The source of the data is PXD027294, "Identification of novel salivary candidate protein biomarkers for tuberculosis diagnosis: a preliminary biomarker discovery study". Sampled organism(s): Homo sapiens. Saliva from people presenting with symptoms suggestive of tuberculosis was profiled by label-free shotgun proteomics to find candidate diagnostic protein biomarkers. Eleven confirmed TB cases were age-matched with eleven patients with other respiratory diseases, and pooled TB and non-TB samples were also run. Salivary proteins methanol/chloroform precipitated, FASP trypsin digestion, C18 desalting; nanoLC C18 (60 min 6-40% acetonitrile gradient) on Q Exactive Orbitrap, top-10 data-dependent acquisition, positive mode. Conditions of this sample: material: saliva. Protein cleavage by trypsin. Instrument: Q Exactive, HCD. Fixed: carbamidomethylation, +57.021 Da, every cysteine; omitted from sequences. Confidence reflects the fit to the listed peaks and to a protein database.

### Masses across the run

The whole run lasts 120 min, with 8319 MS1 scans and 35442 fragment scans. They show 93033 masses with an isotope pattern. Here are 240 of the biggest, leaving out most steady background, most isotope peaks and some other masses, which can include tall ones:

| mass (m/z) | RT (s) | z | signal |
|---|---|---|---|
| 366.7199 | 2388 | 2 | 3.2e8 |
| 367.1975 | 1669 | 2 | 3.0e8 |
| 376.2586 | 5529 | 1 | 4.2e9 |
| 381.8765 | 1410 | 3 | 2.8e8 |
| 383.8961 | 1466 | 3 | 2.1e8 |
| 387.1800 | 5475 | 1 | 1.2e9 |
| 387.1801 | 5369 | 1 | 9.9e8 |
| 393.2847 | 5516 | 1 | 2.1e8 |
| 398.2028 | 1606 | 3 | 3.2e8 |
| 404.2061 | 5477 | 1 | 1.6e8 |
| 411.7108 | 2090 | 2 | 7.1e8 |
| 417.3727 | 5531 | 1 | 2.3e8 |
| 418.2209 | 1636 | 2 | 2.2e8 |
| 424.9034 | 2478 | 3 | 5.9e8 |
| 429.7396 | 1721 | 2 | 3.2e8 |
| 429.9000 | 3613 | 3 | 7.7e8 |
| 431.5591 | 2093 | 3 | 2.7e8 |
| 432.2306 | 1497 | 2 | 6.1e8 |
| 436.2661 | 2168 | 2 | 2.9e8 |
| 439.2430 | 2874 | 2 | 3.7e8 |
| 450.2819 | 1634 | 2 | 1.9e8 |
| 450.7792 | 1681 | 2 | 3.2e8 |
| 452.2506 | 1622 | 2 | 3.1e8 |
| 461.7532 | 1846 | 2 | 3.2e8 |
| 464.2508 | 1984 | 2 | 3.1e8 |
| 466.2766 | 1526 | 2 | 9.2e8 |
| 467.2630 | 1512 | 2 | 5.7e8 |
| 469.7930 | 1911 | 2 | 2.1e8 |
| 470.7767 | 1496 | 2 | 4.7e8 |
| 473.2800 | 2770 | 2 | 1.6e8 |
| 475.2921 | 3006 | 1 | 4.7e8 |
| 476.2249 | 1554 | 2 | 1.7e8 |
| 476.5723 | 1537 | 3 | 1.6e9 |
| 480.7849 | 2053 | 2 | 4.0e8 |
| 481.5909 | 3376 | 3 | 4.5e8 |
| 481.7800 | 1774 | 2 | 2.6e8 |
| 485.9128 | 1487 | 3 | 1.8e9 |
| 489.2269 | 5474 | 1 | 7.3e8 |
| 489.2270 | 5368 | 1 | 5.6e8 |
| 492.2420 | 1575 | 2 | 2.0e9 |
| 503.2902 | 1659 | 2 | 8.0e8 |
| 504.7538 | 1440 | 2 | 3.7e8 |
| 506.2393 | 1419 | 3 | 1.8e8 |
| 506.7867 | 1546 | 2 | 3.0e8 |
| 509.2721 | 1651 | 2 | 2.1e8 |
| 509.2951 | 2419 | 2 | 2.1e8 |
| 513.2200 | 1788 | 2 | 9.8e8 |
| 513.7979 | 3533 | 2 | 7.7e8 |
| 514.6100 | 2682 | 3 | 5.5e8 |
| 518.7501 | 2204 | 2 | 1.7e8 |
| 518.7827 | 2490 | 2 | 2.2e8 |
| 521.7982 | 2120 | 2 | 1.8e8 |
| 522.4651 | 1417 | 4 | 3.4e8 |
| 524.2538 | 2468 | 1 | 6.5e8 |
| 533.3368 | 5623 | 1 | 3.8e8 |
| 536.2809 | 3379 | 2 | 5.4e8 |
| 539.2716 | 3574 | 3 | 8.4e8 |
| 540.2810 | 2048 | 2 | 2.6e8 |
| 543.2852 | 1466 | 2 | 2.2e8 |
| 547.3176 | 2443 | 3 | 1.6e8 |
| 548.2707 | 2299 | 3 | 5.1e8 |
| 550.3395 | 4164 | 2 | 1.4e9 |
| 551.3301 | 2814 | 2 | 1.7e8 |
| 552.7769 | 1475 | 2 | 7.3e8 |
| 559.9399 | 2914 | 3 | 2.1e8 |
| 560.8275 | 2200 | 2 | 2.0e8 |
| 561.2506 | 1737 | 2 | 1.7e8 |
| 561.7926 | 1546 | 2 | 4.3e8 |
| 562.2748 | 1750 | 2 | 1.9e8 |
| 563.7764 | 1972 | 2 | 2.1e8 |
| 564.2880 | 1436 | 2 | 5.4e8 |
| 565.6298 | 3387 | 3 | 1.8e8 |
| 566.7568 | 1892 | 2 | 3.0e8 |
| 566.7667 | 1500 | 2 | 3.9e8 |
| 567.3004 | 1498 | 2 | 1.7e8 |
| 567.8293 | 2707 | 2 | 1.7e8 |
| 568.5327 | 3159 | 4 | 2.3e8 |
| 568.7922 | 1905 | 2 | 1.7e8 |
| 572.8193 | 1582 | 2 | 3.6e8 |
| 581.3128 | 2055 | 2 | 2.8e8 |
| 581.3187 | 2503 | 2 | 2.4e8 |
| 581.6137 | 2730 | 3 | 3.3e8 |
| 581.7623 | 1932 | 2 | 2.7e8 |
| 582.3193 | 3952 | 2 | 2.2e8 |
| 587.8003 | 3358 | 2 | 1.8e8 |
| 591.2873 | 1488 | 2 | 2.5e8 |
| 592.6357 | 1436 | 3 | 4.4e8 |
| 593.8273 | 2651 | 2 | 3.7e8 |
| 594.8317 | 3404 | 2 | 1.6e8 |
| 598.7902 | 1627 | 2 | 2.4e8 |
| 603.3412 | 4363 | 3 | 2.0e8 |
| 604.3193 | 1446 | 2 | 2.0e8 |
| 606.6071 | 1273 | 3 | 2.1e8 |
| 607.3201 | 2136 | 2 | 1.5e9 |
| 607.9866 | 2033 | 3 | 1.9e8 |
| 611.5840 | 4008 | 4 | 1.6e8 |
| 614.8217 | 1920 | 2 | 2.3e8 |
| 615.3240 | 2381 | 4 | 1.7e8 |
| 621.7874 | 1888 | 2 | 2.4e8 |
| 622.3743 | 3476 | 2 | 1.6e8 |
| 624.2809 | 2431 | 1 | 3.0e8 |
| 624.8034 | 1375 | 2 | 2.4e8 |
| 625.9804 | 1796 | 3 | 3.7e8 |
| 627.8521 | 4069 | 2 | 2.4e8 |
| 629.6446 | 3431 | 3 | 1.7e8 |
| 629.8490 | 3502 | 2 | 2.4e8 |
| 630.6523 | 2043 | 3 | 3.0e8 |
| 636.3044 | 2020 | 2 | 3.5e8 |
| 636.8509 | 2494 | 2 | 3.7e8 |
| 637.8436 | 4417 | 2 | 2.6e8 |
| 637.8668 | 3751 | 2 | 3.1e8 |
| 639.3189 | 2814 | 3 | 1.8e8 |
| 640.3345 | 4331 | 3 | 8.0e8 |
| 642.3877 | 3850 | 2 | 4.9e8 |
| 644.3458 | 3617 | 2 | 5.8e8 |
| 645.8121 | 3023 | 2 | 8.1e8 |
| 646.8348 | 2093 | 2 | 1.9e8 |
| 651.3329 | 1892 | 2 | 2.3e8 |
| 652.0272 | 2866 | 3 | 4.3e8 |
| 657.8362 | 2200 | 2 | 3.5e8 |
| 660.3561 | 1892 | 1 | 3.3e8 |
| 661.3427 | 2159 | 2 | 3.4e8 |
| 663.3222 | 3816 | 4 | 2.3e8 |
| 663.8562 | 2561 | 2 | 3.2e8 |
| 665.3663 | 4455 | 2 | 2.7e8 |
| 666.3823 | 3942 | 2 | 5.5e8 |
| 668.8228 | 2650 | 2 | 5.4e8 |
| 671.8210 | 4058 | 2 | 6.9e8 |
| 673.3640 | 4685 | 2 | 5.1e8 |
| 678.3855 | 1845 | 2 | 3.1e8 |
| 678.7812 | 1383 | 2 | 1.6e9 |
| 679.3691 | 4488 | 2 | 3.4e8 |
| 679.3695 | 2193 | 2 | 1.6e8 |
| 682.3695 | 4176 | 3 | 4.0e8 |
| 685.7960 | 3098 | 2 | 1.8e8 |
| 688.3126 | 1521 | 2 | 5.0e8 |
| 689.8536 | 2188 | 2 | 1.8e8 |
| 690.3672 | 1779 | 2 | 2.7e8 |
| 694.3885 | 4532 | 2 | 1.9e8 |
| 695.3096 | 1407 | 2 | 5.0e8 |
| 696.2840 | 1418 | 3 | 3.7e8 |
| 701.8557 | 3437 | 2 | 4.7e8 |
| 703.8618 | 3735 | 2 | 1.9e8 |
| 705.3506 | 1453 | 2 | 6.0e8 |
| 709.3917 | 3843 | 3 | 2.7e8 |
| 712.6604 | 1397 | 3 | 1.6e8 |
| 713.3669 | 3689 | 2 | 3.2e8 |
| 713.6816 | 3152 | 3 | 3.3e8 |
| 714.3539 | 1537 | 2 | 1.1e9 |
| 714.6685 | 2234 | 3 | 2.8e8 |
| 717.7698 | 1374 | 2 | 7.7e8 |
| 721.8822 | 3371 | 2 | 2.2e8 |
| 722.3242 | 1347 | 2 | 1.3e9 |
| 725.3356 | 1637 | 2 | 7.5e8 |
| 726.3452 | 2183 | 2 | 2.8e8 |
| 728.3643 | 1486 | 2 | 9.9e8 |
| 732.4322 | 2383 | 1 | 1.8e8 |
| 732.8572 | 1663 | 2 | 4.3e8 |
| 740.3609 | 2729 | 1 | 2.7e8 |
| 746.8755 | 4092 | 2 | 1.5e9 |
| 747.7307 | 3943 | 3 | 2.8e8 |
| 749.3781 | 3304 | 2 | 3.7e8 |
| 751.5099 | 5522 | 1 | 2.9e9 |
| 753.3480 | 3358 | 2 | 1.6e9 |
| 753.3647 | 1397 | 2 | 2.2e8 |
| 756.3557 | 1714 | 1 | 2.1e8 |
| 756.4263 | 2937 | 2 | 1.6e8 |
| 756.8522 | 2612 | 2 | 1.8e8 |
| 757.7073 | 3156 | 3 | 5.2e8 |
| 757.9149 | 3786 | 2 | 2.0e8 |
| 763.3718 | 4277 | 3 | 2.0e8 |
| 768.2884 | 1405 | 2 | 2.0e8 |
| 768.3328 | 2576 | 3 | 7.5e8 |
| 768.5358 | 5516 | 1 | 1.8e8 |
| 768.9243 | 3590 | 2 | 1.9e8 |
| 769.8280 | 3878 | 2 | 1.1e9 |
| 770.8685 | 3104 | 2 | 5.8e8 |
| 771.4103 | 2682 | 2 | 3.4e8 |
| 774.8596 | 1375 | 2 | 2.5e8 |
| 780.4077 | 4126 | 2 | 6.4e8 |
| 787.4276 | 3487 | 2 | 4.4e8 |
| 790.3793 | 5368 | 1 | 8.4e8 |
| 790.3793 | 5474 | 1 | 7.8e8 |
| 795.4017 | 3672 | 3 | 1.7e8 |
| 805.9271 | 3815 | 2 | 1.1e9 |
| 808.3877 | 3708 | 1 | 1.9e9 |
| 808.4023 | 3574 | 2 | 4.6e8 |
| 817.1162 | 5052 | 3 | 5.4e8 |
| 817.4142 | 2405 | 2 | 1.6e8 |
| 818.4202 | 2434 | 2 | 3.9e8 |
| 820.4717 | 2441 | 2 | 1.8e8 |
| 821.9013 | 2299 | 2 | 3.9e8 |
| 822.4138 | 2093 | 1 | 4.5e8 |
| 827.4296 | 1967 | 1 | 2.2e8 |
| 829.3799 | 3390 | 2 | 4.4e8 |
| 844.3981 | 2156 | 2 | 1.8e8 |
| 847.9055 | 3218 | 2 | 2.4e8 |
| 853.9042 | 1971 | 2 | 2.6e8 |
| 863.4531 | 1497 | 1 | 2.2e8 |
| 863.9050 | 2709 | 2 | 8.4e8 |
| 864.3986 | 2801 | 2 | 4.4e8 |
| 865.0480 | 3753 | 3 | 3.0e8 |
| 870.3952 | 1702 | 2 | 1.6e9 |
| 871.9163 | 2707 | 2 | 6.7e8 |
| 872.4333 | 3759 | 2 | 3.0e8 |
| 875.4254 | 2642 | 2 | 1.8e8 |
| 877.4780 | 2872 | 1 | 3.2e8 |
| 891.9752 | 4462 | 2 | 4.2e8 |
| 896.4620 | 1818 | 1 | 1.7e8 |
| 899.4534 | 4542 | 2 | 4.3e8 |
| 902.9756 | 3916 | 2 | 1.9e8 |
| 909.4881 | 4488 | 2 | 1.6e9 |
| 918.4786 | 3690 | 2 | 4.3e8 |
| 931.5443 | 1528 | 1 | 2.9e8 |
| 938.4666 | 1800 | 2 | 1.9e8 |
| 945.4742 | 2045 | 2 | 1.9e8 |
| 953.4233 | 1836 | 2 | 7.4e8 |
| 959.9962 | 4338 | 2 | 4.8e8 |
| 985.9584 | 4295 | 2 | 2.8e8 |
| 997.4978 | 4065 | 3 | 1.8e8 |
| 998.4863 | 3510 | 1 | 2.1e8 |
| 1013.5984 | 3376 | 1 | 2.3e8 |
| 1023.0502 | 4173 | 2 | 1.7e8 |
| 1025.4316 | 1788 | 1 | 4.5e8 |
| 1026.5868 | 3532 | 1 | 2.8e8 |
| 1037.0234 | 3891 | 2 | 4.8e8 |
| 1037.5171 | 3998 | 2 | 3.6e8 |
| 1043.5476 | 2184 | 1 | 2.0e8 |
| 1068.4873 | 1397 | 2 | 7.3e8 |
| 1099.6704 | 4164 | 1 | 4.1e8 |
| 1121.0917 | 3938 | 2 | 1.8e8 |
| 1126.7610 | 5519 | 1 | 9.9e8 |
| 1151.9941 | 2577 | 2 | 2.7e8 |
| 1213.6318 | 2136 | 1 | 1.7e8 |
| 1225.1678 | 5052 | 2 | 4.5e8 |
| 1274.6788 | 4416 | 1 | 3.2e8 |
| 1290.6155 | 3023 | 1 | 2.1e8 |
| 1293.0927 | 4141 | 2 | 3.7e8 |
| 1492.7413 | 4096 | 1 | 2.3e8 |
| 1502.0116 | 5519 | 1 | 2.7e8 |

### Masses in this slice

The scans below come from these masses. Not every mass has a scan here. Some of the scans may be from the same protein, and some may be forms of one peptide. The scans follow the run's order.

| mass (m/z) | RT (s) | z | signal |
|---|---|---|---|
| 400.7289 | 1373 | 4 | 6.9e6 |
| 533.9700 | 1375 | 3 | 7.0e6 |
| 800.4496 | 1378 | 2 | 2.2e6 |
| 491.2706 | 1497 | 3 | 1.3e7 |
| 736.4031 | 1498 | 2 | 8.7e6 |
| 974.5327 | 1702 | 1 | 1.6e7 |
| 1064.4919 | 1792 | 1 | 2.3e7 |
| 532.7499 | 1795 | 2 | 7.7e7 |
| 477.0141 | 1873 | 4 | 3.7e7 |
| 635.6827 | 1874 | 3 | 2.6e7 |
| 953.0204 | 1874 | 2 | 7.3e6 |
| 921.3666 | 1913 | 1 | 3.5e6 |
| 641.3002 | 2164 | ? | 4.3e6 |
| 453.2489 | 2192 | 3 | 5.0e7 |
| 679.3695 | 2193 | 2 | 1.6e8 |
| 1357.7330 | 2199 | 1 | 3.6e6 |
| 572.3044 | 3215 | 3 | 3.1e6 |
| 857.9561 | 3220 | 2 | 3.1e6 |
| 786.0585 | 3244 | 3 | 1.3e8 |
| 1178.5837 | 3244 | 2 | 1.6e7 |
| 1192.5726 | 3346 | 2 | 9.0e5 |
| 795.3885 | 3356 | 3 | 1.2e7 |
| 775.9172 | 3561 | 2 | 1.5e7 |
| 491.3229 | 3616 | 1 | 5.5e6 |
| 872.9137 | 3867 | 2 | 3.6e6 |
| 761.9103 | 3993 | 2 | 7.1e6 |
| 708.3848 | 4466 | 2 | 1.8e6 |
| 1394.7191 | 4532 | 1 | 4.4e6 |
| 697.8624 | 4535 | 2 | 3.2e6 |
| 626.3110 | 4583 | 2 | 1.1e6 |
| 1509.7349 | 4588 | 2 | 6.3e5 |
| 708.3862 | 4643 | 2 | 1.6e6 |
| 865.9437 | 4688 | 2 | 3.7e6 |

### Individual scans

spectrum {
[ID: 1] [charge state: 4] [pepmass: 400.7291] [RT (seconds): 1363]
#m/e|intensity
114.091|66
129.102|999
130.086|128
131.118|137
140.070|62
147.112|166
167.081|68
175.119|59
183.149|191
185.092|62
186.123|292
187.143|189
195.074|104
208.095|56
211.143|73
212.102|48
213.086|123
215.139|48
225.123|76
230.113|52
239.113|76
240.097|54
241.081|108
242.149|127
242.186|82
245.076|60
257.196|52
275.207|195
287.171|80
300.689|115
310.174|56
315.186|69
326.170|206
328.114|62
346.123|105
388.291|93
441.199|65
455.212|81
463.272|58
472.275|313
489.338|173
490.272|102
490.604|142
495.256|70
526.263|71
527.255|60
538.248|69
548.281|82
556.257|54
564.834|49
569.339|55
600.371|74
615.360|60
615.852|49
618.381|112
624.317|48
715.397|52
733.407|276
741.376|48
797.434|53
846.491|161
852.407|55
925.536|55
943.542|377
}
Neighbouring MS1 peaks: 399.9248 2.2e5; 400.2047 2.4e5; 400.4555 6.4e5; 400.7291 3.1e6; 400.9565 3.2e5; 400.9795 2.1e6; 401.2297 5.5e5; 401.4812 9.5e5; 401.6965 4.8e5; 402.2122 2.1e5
Peak identities: y1 +K at 147.112, y2 +K at 275.207, y3 +L at 388.291, y4 +T at 489.338, y5 +E at 618.381, y6 +D at 733.407, y7 +L at 846.491, y8 +P at 943.542, y8++ at 472.275, y8+++ at 315.186, y10++ +GK at 564.834, y11++ +T at 615.360, b2 +LQ at 242.149, y1-H2O at 129.102, y1-NH3 at 130.086, y2-H2O at 257.196, y5-H2O at 600.371, y5-H2O++ at 300.689, y6-H2O at 715.397, y8-H2O at 925.536, y8-H2O++ at 463.272, b2-NH3 at 225.123, b4-NH3 at 455.212, int TGK at 287.171, int PLD at 326.170, int DET-H2O at 328.114, int DET at 346.123, int PLDET at 556.257
Putative peptide: LQETGKPLDETLKK
Match probability: 99%

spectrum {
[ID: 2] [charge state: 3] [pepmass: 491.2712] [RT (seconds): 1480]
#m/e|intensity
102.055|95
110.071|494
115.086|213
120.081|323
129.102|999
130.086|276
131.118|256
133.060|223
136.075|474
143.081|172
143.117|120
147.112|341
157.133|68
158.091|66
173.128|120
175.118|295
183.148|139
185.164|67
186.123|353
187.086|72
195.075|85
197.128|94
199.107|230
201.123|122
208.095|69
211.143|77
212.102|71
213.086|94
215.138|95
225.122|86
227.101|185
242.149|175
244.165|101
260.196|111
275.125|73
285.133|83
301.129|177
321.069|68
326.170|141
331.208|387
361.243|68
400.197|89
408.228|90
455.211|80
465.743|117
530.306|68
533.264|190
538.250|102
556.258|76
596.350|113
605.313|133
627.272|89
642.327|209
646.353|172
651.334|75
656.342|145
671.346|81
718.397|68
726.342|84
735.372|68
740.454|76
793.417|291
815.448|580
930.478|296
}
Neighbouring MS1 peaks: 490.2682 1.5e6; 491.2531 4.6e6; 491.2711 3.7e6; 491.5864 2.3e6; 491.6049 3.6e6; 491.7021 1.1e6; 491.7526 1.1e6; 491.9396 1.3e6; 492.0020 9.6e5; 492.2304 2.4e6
Compared with scan 1, this peptide measures about 128.10 Da lighter. The peaks in common include scan 1's b2 and y1. Shifted by that mass: scan 1's y3 to 260.196 (y2 here), y4 to 361.243 (y3 here), y6 to 605.313 (y5 here), y7 to 718.397 (y6 here), y8 to 815.448 (y7 here).
Peak identities: y1 +K at 147.112, y2 +L at 260.196, y3 +T at 361.243, y5 +DE at 605.313, y6 +L at 718.397, y7 +P at 815.448, y7++ at 408.228, b2 +LQ at 242.149, y1-H2O at 129.102, y1-NH3 at 130.086, y12-NH3++ at 671.346, b2-NH3 at 225.122, b4-NH3 at 455.211, imm. E at 102.055
Putative peptide: LQETGKPLDETLK
Match probability: 99%

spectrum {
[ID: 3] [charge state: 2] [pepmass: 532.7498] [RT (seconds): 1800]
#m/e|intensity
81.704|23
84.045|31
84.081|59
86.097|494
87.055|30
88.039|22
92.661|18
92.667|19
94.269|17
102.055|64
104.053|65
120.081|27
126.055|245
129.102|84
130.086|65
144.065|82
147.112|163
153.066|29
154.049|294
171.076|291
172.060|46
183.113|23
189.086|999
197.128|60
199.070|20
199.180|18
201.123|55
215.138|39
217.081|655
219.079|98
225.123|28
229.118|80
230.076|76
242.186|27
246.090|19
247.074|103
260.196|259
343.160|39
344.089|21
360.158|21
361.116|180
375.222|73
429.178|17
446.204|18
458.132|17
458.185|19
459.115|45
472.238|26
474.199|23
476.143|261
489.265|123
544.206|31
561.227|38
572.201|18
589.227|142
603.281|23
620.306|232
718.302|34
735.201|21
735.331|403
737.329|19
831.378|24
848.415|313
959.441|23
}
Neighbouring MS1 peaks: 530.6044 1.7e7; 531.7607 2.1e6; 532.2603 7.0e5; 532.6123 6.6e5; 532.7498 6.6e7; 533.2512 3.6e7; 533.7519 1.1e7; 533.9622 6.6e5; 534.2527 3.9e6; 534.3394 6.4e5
Peak identities: y1 +K at 147.112, y2 +I at 260.196, y3 +D at 375.222, y4 +N at 489.265, y5 +M at 620.306, y6 +D at 735.331, y7 +I at 848.415, b2 +SE at 217.081, y1-H2O at 129.102, y1-NH3 at 130.086, y2-H2O at 242.186, y4-NH3 at 472.238, y5-NH3 at 603.281, y6-NH3 at 718.302, y8-H2O at 959.441, b2-H2O at 199.070, a2 at 189.086, int ID-CO at 201.123, int DM-CO at 219.079, int ID at 229.118, int ND at 230.076, int MN at 246.090, int DM at 247.074, int NDI at 343.160, int IDM at 360.158, int DMN at 361.116, int IDMN at 474.199, int DMND at 476.143, imm. E-H2O at 84.045, imm. K-NH3 at 84.081, imm. L/I at 86.097, imm. N at 87.055, imm. D at 88.039, imm. E at 102.055, imm. M at 104.053
Putative peptide: SEIDMNDIK
Match probability: 99%

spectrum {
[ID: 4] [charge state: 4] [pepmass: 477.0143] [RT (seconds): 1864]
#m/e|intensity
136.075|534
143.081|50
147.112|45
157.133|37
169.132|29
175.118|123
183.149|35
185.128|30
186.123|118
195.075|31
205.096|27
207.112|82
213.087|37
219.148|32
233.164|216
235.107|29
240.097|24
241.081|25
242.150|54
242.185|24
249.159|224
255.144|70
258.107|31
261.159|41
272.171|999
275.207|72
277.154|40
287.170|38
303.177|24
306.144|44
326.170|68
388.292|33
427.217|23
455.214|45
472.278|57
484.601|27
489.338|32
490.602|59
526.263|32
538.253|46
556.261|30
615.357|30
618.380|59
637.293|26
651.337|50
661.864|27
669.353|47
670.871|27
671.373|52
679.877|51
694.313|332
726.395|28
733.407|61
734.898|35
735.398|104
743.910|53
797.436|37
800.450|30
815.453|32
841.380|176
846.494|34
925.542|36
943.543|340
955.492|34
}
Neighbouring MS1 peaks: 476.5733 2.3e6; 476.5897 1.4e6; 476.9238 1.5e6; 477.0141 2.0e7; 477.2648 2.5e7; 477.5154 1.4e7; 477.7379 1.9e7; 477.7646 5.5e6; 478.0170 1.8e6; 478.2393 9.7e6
Relative to scan 1, the neutral mass is about 305.14 Da heavier. The peaks in common include scan 1's y3, y4, y5, y6, y7, y8, y8++ and y11++.
Peak identities: y1 +K at 147.112, y2 +K at 275.207, y3 +L at 388.292, y4 +T at 489.338, y5 +E at 618.380, y6 +D at 733.407, y7 +L at 846.494, y8 +P at 943.543, y8++ at 472.278, y11++ +TGK at 615.357, y12++ +E at 679.877, y13++ +Q at 743.910, y14++ +L at 800.450, b2 +AA at 143.081, b3 +Y at 306.144, y12-H2O++ at 670.871, y13-H2O++ at 734.898, y13-NH3++ at 735.398, int TGK at 287.170, int PLD at 326.170, int PLDE at 455.214, int PLDET at 556.261, imm. Y at 136.075
Putative peptide: AAYLQETGKPLDETLKK
Match probability: 99%

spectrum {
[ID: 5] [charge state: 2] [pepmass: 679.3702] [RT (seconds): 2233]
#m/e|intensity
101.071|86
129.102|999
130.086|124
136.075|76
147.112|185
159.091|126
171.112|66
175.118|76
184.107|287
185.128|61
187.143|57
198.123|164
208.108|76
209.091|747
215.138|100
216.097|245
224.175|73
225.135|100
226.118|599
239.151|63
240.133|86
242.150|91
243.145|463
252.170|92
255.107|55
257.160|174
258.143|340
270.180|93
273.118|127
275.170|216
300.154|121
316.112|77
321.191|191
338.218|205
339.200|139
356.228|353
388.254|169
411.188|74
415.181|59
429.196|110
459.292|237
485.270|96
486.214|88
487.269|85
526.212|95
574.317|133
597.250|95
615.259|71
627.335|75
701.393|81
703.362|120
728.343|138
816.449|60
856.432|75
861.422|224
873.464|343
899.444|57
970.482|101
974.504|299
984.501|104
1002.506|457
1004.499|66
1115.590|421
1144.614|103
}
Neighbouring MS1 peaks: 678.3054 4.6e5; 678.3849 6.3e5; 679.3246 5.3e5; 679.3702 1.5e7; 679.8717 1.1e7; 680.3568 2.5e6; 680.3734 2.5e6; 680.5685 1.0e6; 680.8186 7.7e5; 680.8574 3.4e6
Peak identities: y1 +K at 147.112, y2 +Q at 275.170, y3 +L at 388.254, y4 +A at 459.292, y5 +D at 574.317, y6 +E at 703.362, y7 +L at 816.449, y8 +G at 873.464, y9 +E at 1002.506, y10 +L at 1115.590, b2 +NK at 243.145, b3 +L at 356.228, b4 +E at 485.270, b8 at 899.444, b9 +A at 970.482, y1-H2O at 129.102, y1-NH3 at 130.086, y2-H2O at 257.160, y2-NH3 at 258.143, y8-NH3 at 856.432, y9-H2O at 984.501, b2-H2O at 225.135, b2-NH3 at 226.118, b3-H2O at 338.218, b3-NH3 at 339.200, int GL at 171.112, int AL at 185.128, int LQ at 242.150, int LEG at 300.154, int EDA at 316.112, int GLED at 415.181, int EGLE at 429.196, imm. Q at 101.071
Putative peptide: NKLEGLEDALQK
Match probability: 99%

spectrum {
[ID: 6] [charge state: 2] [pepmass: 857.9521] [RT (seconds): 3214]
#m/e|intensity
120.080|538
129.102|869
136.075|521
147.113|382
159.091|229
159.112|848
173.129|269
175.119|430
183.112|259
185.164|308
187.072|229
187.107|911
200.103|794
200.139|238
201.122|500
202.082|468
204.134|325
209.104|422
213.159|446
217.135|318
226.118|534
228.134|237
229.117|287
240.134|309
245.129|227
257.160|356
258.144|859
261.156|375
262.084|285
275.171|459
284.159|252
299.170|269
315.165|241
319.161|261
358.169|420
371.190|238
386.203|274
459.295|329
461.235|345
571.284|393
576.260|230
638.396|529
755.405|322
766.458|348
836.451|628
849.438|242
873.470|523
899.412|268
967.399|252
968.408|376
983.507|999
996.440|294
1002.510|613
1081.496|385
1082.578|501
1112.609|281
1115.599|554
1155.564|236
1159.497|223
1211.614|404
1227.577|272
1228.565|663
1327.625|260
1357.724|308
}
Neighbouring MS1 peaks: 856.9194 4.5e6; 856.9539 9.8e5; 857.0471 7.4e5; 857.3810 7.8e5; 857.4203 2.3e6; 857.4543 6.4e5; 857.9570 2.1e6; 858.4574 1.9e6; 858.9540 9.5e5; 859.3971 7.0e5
Against scan 5, this peptide measures about 357.16 Da heavier. Shared peaks include that scan's y1, y2, y4, y8, y9 and y10. Moved by the same mass: that scan's b9 to 1327.625 (b12 here).
Peak identities: y1 +K at 147.113, y2 +Q at 275.171, y4 +AL at 459.295, y8 at 873.470, y9 +E at 1002.510, y10 +L at 1115.599, y12 +NK at 1357.724, b2 +DA at 187.072, b3 +K[Carbamyl] at 358.169, b12 at 1327.625, y1-H2O at 129.102, y2-H2O at 257.160, y2-NH3 at 258.144, p-NH3++ at 849.438
Putative peptide: DAK[Carbamyl]NKLEGLEDALQK
Match probability: 80%
Also possible: DAKNK[Carbamyl]LEGLEDALQK - 5%
Same sequence; the site is what is uncertain.

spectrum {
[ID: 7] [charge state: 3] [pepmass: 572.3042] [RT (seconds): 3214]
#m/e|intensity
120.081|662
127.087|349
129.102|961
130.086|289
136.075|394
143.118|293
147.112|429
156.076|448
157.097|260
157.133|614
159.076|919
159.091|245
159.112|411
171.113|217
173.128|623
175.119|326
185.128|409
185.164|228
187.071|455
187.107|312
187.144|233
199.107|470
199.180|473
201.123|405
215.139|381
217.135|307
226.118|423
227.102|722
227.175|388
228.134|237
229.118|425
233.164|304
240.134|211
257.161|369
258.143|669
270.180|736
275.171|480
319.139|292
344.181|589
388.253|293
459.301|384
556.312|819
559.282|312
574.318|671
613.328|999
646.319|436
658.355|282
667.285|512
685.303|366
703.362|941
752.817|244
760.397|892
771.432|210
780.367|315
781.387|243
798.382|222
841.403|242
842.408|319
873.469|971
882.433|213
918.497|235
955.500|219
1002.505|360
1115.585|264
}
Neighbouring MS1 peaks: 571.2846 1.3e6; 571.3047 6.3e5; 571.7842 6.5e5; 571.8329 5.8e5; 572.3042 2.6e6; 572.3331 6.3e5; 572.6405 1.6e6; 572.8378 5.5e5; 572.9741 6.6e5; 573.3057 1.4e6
Compared with scan 5, the neutral mass is about 357.16 Da heavier. Shared peaks include scan 5's y1, y2, y3, y5, y6, y8, y9 and y10.
Peak identities: y1 +K at 147.112, y2 +Q at 275.171, y3 +L at 388.253, y5 +DA at 574.318, y6 +E at 703.362, y8 +GL at 873.469, y9 +E at 1002.505, y10 +L at 1115.585, b2 +DA at 187.071, y1-H2O at 129.102, y1-NH3 at 130.086, y2-H2O at 257.161, y2-NH3 at 258.143, y5-H2O at 556.312, b8-NH3 at 882.433, a2 at 159.076
Putative peptide: DAK[Carbamyl]NKLEGLEDALQK
Match probability: 65%
Also possible: DAKNK[Carbamyl]LEGLEDALQK - 20%; none of these - 15%
Same sequence; the site is what is uncertain.

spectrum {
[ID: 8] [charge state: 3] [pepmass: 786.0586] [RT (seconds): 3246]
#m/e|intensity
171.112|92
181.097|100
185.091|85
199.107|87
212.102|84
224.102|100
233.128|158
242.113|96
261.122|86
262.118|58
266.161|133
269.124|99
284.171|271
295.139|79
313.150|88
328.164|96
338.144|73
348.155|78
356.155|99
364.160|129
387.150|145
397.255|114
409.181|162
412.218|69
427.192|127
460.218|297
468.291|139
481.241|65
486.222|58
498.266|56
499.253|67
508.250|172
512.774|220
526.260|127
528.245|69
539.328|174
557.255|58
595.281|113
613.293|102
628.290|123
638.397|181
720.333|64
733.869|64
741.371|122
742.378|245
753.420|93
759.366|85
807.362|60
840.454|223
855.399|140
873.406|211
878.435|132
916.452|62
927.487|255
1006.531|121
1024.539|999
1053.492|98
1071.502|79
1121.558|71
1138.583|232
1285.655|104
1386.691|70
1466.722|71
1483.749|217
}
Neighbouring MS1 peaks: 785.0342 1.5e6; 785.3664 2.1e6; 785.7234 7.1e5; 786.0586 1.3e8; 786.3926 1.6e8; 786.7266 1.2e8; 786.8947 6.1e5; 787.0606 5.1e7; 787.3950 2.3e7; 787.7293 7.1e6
Peak identities: y2 +HK at 284.171, y3 +L at 397.255, y4 +A at 468.291, y5 +A at 539.328, y6 +V at 638.397, y7 +D at 753.420, y8 +S at 840.454, y9 +S at 927.487, y10 +P at 1024.539, y10++ at 512.774, y11 +N at 1138.583, y12 +F at 1285.655, y13 +T at 1386.691, y14 +P at 1483.749, y14++ at 742.378, y22++ at 1121.558, b3 +GGP at 212.102, b4 +G at 269.124, b5 +S at 356.155, b6 +A at 427.192, b7 +V at 526.260, b8 +S at 613.293, b10 +PY at 873.406, b12 +PT at 1071.502, y2-H2O at 266.161, y8-NH3++ at 412.218, y10-H2O at 1006.531, y14-NH3 at 1466.722, y14-NH3++ at 733.869, b5-H2O at 338.144, b6-H2O at 409.181, b7-H2O at 508.250, b8-H2O at 595.281, b10-H2O at 855.399, b12-H2O at 1053.492, a7 at 498.266, int AV at 171.112, int PT-H2O at 181.097, int SP at 185.091, int PT at 199.107, int PGS-H2O at 224.102, int PY-CO at 233.128, int PGS at 242.113, int PY at 261.122, int FN at 262.118, int PGSA at 313.150, int SPY at 348.155, int PSSD at 387.150, int PTFN at 460.218, int PGSAVS at 499.253, int PSSDVA at 557.255, int PYPTFN at 720.333
Putative peptide: GGPGSAVSPYPTFNPSSDVAALHK
Match probability: 99%

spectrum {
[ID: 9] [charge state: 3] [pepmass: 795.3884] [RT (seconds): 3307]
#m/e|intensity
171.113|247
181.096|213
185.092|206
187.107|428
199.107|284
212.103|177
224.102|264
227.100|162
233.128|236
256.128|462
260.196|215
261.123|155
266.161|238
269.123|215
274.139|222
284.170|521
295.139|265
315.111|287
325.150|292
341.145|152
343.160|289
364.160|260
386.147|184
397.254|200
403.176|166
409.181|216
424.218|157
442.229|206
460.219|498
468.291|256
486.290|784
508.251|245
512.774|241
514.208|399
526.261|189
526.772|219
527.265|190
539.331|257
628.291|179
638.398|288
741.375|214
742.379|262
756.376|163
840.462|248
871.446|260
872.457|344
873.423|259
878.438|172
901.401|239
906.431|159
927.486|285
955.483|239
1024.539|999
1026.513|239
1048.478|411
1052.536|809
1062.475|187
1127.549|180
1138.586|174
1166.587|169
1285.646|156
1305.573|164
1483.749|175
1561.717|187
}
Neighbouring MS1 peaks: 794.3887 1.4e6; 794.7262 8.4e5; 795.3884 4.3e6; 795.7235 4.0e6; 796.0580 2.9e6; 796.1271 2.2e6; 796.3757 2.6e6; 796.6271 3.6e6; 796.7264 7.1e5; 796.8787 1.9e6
Against scan 8, this peptide measures about 27.99 Da heavier. Recurring here: scan 8's y8, y9, y10, y10++, y11, y12, y14 and y14++. Moved by the same mass: that scan's b10 to 901.401.
Peak identities: y2 +HK at 284.170, y3 +L at 397.254, y4 +A at 468.291, y5 +A at 539.331, y6 +V at 638.398, y8 +SD at 840.462, y9 +S at 927.486, y10 +P at 1024.539, y10++ at 512.774, y11 +N at 1138.586, y12 +F at 1285.646, y14 +PT at 1483.749, y14++ at 742.379, b3 +GGP at 212.103, b4 +G at 269.123, b7 +SAV at 526.261, b10 +S[Formyl]PY at 901.401, y2-H2O at 266.161, b6-H2O at 409.181, b7-H2O at 508.251, int PTFN at 460.219
Putative peptide: GGPGSAVS[Formyl]PYPTFNPSSDVAALHK
Match probability: 85%
Also possible: none of these - 15%

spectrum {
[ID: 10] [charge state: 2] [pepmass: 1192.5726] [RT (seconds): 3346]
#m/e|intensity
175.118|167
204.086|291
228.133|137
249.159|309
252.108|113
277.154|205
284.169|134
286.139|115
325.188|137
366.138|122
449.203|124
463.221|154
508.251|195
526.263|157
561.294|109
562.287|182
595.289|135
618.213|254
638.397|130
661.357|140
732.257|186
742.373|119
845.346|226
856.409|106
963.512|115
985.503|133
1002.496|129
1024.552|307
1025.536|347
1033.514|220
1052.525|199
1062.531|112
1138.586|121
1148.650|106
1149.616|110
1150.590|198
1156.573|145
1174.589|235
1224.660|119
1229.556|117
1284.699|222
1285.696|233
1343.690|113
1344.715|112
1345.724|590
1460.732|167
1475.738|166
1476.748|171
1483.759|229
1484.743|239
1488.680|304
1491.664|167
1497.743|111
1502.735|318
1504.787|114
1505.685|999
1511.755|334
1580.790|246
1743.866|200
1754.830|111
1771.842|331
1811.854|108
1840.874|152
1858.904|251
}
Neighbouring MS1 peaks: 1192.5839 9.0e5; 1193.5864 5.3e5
Peak identities: y2 +HK at 284.169, y6 at 638.397, y10 at 1024.552, y11 +N at 1138.586, y14 +PTF at 1483.759, y14++ at 742.373, y16 +PY at 1743.866, y17 +S[Formyl] at 1858.904, b7 at 526.263, y17-H2O at 1840.874, b7-H2O at 508.251
Putative peptide: GGPGSAVS[Formyl]PYPTFNPSSDVAALHK
Match probability: 25%
Also possible: GGPGSAVSPYPT[Formyl]FNPSSDVAALHK - 10%; none of these - 65%
Same sequence; the site is what is uncertain.

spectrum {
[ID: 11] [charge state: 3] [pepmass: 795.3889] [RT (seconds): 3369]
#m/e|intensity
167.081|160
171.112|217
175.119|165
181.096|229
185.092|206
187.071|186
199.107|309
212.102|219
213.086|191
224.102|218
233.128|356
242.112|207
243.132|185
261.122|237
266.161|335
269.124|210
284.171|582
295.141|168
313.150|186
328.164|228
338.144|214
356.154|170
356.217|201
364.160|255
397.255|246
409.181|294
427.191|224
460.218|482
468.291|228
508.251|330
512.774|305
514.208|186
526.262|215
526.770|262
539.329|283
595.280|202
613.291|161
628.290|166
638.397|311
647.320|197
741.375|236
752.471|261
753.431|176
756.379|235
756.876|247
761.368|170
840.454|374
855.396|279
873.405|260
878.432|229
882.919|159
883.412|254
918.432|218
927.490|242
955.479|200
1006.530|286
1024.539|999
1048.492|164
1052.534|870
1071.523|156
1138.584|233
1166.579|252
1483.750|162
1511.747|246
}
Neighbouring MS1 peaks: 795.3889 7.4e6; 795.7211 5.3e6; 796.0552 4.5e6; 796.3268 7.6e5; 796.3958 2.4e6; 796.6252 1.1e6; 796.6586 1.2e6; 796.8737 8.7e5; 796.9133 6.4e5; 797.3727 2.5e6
The same precursor as scan 9. A modification may sit on another residue here, which would move the fragments between the two sites. Recurring here: scan 9's y4, y5, y6, y8, y9, y10, y10++ and y11.
Peak identities: y2 +HK at 284.171, y3 +L at 397.255, y4 +A at 468.291, y5 +A at 539.329, y6 +V at 638.397, y8 +SD at 840.454, y9 +S at 927.490, y10 +P at 1024.539, y10++ at 512.774, y11 +N at 1138.584, y14 +PT[Formyl]F at 1511.747, y14++ at 756.379, b3 +GGP at 212.102, b4 +G at 269.124, b5 +S at 356.154, b6 +A at 427.191, b7 +V at 526.262, b8 +S at 613.291, b10 +PY at 873.405, y2-H2O at 266.161, y10-H2O at 1006.530, b5-H2O at 338.144, b6-H2O at 409.181, b7-H2O at 508.251, b8-H2O at 595.280, b10-H2O at 855.396, int SP-H2O at 167.081, int AV at 171.112, int SP at 185.092, int PGS-H2O at 224.102, int PY-CO at 233.128, int PGS at 242.112, int PY at 261.122, int PGSA at 313.150, y14++ iso1 at 756.876
Putative peptide: GGPGSAVSPYPT[Formyl]FNPSSDVAALHK
Match probability: 60%
Also possible: GGPGSAVSPYPTFNPS[Formyl]SDVAALHK - 20%; none of these - 20%
Same sequence; the site is what is uncertain.

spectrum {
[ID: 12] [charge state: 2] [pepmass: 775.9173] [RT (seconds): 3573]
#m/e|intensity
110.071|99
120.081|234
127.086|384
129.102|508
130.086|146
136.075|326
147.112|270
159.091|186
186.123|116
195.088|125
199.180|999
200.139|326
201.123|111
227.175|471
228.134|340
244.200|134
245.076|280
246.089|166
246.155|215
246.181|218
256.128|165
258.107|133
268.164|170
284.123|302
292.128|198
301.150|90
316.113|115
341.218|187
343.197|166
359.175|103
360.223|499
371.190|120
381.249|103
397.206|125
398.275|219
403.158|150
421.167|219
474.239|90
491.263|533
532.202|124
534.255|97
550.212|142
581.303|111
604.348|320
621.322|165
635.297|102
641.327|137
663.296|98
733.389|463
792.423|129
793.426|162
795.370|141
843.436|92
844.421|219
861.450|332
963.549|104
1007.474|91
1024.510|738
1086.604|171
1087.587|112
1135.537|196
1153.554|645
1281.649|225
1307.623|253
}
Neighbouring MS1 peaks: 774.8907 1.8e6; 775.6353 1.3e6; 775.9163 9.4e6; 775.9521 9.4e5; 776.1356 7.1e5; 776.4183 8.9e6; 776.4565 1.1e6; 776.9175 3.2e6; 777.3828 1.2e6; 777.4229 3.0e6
Peak identities: y1 +K at 147.112, y2 +V at 246.181, y3 +N at 360.223, y4 +M at 491.263, y5 +L at 604.348, y6 +E at 733.389, y7 +Q at 861.450, y8 +Y at 1024.510, y9 +E at 1153.554, b2 +LL at 227.175, b3 +K[Carbamyl] at 398.275, b7++ at 474.239, y1-H2O at 129.102, y1-NH3 at 130.086, y3-NH3 at 343.197, y7-H2O at 843.436, y7-NH3 at 844.421, y9-H2O at 1135.537, y10-NH3 at 1307.623, b3-NH3 at 381.249, a2 at 199.180, int MN at 246.089, int QE at 258.107, int YQ at 292.128, int K[Carbamyl]E at 301.150, int LMN at 359.175, int QEL at 371.190, int EYQ-H2O at 403.158, int EYQ at 421.167, int YQEL at 534.255, int EYQE at 550.212, imm. Y at 136.075
Putative peptide: LLK[Carbamyl]EYQELMNVK
Match probability: 85%
Also possible: [Carbamyl]-LLKEYQELMNVK - 5%
Same sequence; the site is what is uncertain.

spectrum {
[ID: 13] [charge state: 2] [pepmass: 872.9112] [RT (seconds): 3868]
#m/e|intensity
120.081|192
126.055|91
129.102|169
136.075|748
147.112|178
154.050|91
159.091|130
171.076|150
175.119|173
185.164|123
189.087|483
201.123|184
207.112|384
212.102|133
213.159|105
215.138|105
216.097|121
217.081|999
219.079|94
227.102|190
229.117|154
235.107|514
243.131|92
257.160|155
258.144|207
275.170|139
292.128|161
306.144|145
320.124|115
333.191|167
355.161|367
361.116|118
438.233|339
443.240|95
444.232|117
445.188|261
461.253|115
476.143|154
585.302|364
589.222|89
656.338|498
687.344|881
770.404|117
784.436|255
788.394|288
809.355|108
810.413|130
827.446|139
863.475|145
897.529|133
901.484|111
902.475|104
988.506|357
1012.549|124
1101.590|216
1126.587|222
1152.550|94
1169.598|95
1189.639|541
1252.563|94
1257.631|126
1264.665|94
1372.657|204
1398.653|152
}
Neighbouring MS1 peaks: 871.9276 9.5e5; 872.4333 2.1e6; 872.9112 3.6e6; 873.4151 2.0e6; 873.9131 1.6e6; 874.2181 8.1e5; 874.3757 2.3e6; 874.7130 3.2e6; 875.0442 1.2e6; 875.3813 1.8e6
Peak identities: nothing assigned
Putative peptide: unassigned

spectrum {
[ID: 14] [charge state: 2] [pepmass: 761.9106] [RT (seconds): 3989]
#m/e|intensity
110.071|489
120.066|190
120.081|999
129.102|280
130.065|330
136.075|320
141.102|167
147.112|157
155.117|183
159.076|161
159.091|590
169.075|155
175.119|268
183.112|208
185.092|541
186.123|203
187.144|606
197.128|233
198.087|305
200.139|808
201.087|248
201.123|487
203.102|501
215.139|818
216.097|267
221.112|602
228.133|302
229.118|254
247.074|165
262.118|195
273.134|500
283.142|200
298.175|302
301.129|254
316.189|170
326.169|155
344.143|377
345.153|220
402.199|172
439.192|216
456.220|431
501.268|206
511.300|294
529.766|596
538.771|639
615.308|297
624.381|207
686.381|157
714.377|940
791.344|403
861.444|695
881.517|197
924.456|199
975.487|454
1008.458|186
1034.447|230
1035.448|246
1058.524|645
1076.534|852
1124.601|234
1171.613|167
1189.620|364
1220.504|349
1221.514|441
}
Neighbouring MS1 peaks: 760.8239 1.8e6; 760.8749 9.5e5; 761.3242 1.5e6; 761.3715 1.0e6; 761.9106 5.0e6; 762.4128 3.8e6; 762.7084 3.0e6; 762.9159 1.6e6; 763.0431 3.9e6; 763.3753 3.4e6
Peak identities: y1 +T at 120.066, y2 +T at 221.112, b2 +KG at 186.123, b4 +TD at 402.199, b5 +V at 501.268, b6 +N at 615.308, b7 +V at 714.377, b8 +F at 861.444, b9 +N at 975.487, b10 +T at 1076.534, b10++ at 538.771, b11 +I at 1189.620, y2-H2O at 203.102, y3-H2O at 316.189, b10-H2O at 1058.524, b10-H2O++ at 529.766, b11-H2O at 1171.613, a7 at 686.381, imm. F at 120.081
Putative peptide: KGTDVNVFNTILTT
Match probability: 99%

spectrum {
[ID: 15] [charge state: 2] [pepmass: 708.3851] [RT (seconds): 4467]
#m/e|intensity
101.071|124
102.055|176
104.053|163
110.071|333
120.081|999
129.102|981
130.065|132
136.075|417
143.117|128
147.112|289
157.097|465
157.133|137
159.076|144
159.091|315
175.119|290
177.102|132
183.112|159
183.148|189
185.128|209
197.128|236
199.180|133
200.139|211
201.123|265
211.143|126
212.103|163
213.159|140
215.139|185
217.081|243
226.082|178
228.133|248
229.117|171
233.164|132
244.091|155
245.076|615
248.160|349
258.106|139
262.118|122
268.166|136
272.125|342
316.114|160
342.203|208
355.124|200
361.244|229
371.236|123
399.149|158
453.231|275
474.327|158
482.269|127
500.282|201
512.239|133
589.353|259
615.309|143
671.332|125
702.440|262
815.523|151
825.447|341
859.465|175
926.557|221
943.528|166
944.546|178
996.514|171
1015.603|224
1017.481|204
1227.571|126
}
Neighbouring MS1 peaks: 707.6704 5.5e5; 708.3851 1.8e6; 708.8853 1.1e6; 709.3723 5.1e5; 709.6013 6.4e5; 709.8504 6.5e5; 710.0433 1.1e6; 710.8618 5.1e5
Peak identities: y1 +K at 147.112, y2 +T at 248.160, y3 +L at 361.244, y4 +I at 474.327, y5 +D at 589.353, y6 +I at 702.440, y7 +I at 815.523, y9 +AT[Formyl] at 1015.603, b2 +GV at 157.097, b3 +D at 272.125, y8-H2O at 926.557, a2 at 129.102, int DEA at 316.114, int IID at 342.203, imm. E at 102.055
Putative peptide: GVDEAT[Formyl]IIDILTK
Match probability: 90%

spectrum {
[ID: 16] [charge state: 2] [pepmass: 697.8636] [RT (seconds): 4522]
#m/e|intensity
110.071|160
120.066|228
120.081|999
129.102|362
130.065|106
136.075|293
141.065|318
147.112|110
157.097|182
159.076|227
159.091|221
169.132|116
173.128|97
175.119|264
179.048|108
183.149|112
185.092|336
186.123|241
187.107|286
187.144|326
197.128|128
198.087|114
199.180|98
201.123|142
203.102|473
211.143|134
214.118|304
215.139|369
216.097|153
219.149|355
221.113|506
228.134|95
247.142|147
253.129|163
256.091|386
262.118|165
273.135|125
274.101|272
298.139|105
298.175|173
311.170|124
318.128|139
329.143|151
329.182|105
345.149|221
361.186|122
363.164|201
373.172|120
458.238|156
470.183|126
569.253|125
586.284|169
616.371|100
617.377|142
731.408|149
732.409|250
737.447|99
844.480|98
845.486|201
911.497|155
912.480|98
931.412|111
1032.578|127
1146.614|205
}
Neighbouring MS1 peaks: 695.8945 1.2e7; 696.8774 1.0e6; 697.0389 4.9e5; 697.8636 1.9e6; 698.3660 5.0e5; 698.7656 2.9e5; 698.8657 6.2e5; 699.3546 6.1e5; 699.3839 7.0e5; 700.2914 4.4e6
Against scan 14, the neutral mass is about 128.09 Da lighter. The peaks in common include scan 14's y1 and y2. Moved by the same mass: that scan's b4 to 274.101 (b3 here), b5 to 373.172 (b4 here), b7 to 586.284 (b6 here).
Peak identities: y1 +T at 120.066, y2 +T at 221.113, b2 +GT at 159.076, b3 +D at 274.101, b4 +V at 373.172, b6 +NV at 586.284, y2-H2O at 203.102, b2-H2O at 141.065, b3-H2O at 256.091, b5-NH3 at 470.183, b6-NH3 at 569.253, b9-NH3 at 931.412, int NTI-H2O at 311.170, int DVN at 329.143, int NTI at 329.182, int NVF at 361.186, int FNT at 363.164, imm. F at 120.081
Putative peptide: GTDVNVFNTILTT
Match probability: 99%

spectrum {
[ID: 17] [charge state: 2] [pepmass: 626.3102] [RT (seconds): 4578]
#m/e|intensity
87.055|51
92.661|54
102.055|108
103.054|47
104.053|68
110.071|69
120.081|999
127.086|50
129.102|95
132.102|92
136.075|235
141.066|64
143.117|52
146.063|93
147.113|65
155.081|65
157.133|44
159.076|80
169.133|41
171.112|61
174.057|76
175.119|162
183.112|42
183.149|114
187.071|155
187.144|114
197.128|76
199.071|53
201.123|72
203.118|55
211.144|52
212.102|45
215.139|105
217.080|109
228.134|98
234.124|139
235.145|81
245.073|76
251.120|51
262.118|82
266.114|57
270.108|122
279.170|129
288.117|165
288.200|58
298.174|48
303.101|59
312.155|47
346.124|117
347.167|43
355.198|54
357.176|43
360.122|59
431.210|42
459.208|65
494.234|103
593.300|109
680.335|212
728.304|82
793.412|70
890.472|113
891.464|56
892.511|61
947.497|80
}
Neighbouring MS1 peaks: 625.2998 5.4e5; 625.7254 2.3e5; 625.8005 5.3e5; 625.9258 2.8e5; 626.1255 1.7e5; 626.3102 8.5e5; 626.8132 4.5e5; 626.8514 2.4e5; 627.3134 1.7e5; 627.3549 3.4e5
Peak identities: y1 +L at 132.102, y2 +F at 279.170, b2 +AD at 187.071, b3 +T at 288.117, b3-H2O at 270.108, b7-H2O at 728.304, a2 at 159.076, int TDE at 346.124, int EIN at 357.176, int DTLT at 431.210, int LTDE at 459.208, imm. N at 87.055, imm. E at 102.055, imm. F at 120.081
Putative peptide: ADTLTDEINFL
Match probability: 55%
Also possible: none of these - 45%

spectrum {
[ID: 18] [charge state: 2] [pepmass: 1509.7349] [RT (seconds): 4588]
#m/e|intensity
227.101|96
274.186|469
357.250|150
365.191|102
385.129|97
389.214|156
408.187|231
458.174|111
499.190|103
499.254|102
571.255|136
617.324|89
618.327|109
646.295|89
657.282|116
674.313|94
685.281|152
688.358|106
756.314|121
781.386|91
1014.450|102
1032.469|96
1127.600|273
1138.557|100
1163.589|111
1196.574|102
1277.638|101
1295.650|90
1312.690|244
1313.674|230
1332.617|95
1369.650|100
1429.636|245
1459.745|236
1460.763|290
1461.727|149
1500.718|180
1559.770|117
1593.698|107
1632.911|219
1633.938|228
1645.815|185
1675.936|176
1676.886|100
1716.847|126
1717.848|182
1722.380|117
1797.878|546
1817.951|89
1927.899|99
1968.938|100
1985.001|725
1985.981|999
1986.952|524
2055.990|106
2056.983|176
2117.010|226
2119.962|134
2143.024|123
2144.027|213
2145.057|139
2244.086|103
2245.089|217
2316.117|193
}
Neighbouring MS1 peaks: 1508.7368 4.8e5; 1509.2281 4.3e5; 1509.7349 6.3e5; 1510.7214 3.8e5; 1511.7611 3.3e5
Peak identities: y2 +VR at 274.186, y3 +D at 389.214, y5 +LD at 617.324, y11 at 1127.600, y13 +GQ at 1312.690, y14 +F at 1459.745, y22 at 2244.086, y13-NH3 at 1295.650, b5-NH3 at 499.190, b6-NH3 at 685.281, b7-NH3 at 756.314, y5 iso1 at 618.327, y22 iso1 at 2245.089
Putative peptide: QLGCGWAMSAPGNARFGQGSGPIVLDDVR at M+2
Match probability: 85%
Also possible: Q[Deamidated]LGCGWAMSAPGNARFGQGSGPIVLDDVR at M+1 - 5%
Deamidation and a 13C precursor both add about 1 Da.

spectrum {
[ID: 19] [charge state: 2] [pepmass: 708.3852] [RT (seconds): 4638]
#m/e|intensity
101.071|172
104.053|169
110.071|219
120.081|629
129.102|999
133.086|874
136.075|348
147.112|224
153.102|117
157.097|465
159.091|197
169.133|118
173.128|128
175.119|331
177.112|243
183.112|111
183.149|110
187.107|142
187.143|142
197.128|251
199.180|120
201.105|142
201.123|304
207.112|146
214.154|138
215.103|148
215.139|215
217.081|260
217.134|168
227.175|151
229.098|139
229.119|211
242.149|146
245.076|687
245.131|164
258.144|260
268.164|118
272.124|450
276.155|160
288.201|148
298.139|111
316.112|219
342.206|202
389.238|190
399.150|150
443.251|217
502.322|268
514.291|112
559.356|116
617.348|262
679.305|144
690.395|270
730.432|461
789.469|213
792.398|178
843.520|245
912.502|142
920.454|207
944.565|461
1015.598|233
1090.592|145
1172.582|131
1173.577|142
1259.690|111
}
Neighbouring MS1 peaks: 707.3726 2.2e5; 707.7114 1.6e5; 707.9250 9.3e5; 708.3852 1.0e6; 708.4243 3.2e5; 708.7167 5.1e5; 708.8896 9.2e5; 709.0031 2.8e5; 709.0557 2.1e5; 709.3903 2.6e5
The same precursor as scan 15, but 3 min later. A modification may sit on another residue here, which would move the fragments between the two sites. The peaks in common include that scan's b2, b3, y1 and y9.
Peak identities: y1 +K at 147.112, y2 +T[Formyl] at 276.155, y3 +L at 389.238, y4 +I at 502.322, y5 +D at 617.348, y6 +I at 730.432, y7 +I at 843.520, y8 +T at 944.565, y9 +A at 1015.598, b2 +GV at 157.097, b3 +D at 272.124, y2-H2O at 258.144, a2 at 129.102, int DEA at 316.112, int TIID at 443.251
Putative peptide: GVDEATIIDILT[Formyl]K
Match probability: 90%

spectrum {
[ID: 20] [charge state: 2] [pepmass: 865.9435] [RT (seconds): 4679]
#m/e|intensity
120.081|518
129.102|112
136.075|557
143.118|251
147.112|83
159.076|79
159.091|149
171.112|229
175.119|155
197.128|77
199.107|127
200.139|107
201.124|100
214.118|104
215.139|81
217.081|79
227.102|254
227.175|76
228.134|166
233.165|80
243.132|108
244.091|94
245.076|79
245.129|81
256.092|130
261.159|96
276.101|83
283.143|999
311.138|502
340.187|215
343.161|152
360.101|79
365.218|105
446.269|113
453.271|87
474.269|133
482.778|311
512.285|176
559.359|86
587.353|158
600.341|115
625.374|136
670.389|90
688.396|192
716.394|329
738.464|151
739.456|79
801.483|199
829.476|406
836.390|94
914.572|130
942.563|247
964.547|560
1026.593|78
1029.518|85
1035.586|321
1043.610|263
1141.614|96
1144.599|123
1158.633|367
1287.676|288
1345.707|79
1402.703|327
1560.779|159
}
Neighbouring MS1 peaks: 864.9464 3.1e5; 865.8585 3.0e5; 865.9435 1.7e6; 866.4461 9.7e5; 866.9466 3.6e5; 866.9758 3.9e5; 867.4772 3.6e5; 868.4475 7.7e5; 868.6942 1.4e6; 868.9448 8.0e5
Peak identities: y1 +R at 175.119, y4 +LAS[Formyl] at 474.269, y5 +I at 587.353, y6 +E at 716.394, y7 +I at 829.476, y8 +L at 942.563, y9 +T at 1043.610, y10 +D at 1158.633, y11 +E at 1287.676, y12 +D at 1402.703, y14 +GT at 1560.779, b2 +GL at 171.112, b3 +G at 228.134, y9-NH3 at 1026.593, y10-NH3 at 1141.614, a2 at 143.118, a3 at 200.139, int DED at 360.101
Putative peptide: GLGTDEDTLIEILAS[Formyl]R
Match probability: 60%
Also possible: GLGTDEDT[Formyl]LIEILASR - 20%; none of these - 20%
Same sequence; the site is what is uncertain.

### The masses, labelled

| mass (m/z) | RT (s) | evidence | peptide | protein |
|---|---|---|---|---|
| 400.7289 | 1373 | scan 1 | LQETGKPLDETLKK | ANXA1 |
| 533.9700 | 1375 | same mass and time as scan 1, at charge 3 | LQETGKPLDETLKK | ANXA1 |
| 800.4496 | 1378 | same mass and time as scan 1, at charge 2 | LQETGKPLDETLKK | ANXA1 |
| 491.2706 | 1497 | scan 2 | LQETGKPLDETLK | ANXA1 |
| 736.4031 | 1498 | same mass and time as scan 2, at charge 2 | LQETGKPLDETLK | ANXA1 |
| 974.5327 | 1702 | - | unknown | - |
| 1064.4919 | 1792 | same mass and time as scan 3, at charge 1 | SEIDMNDIK | ANXA1 |
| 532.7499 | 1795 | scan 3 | SEIDMNDIK | ANXA1 |
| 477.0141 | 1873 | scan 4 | AAYLQETGKPLDETLKK | ANXA1 |
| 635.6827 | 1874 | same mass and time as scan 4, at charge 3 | AAYLQETGKPLDETLKK | ANXA1 |
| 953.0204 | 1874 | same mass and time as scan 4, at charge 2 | AAYLQETGKPLDETLKK | ANXA1 |
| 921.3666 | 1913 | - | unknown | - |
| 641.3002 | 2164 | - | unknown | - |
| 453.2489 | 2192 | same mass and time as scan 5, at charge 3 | NKLEGLEDALQK | KRT6A (or a close relative), a contaminant |
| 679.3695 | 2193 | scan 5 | NKLEGLEDALQK | KRT6A (or a close relative), a contaminant |
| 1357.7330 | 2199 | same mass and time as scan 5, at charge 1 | NKLEGLEDALQK | KRT6A (or a close relative), a contaminant |
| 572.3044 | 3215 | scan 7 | DAK[Carbamyl]NKLEGLEDALQK (site uncertain) | KRT6A (or a close relative), a contaminant |
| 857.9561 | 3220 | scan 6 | DAK[Carbamyl]NKLEGLEDALQK (site uncertain) | KRT6A (or a close relative), a contaminant |
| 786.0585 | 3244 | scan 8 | GGPGSAVSPYPTFNPSSDVAALHK | ANXA1 |
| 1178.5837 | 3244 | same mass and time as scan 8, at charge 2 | GGPGSAVSPYPTFNPSSDVAALHK | ANXA1 |
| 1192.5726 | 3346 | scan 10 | GGPGSAVS[Formyl]PYPTFNPSSDVAALHK (only a guess) | ANXA1, if the peptide is right |
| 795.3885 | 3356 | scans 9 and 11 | GGPGSAVS[Formyl]PYPTFNPSSDVAALHK | ANXA1 |
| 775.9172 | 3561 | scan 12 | LLK[Carbamyl]EYQELMNVK (site uncertain) | KRT6A (or a close relative), a contaminant |
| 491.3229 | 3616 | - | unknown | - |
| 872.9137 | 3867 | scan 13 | unknown | - |
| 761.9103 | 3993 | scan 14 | KGTDVNVFNTILTT | ANXA1 |
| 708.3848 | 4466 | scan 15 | GVDEAT[Formyl]IIDILTK | ANXA1 |
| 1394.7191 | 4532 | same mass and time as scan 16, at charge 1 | GTDVNVFNTILTT | ANXA1 |
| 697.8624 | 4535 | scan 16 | GTDVNVFNTILTT | ANXA1 |
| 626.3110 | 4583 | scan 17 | ADTLTDEINFL (uncertain) | KRT6A (or a close relative), a contaminant, if the peptide is right |
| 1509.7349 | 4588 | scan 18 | QLGCGWAMSAPGNARFGQGSGPIVLDDVR at M+2 | DMBT1 |
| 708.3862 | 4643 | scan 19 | GVDEATIIDILT[Formyl]K | ANXA1 |
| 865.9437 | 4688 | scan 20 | GLGTDEDTLIEILAS[Formyl]R (uncertain) | ANXA1, if the peptide is right |

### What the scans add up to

- Scans 1, 2, 3, 4, 8, 9, 14, 15, 16 and 19: 8 peptides of Annexin A1 (ANXA1, P04083). These scans cover residues 30-53, 59-71, 82-98, 214-227 and 304-312 of its 346 residues. Scans 10, 11 and 20 may belong here too.
- Scans 5, 6, 7 and 12: 3 peptides of Keratin, type II cytoskeletal 6A (KRT6A, P02538), a common contaminant. These scans cover residues 422-436 and 444-455 of its 564 residues. Each could also come from a close relative. Scan 17 may belong here too.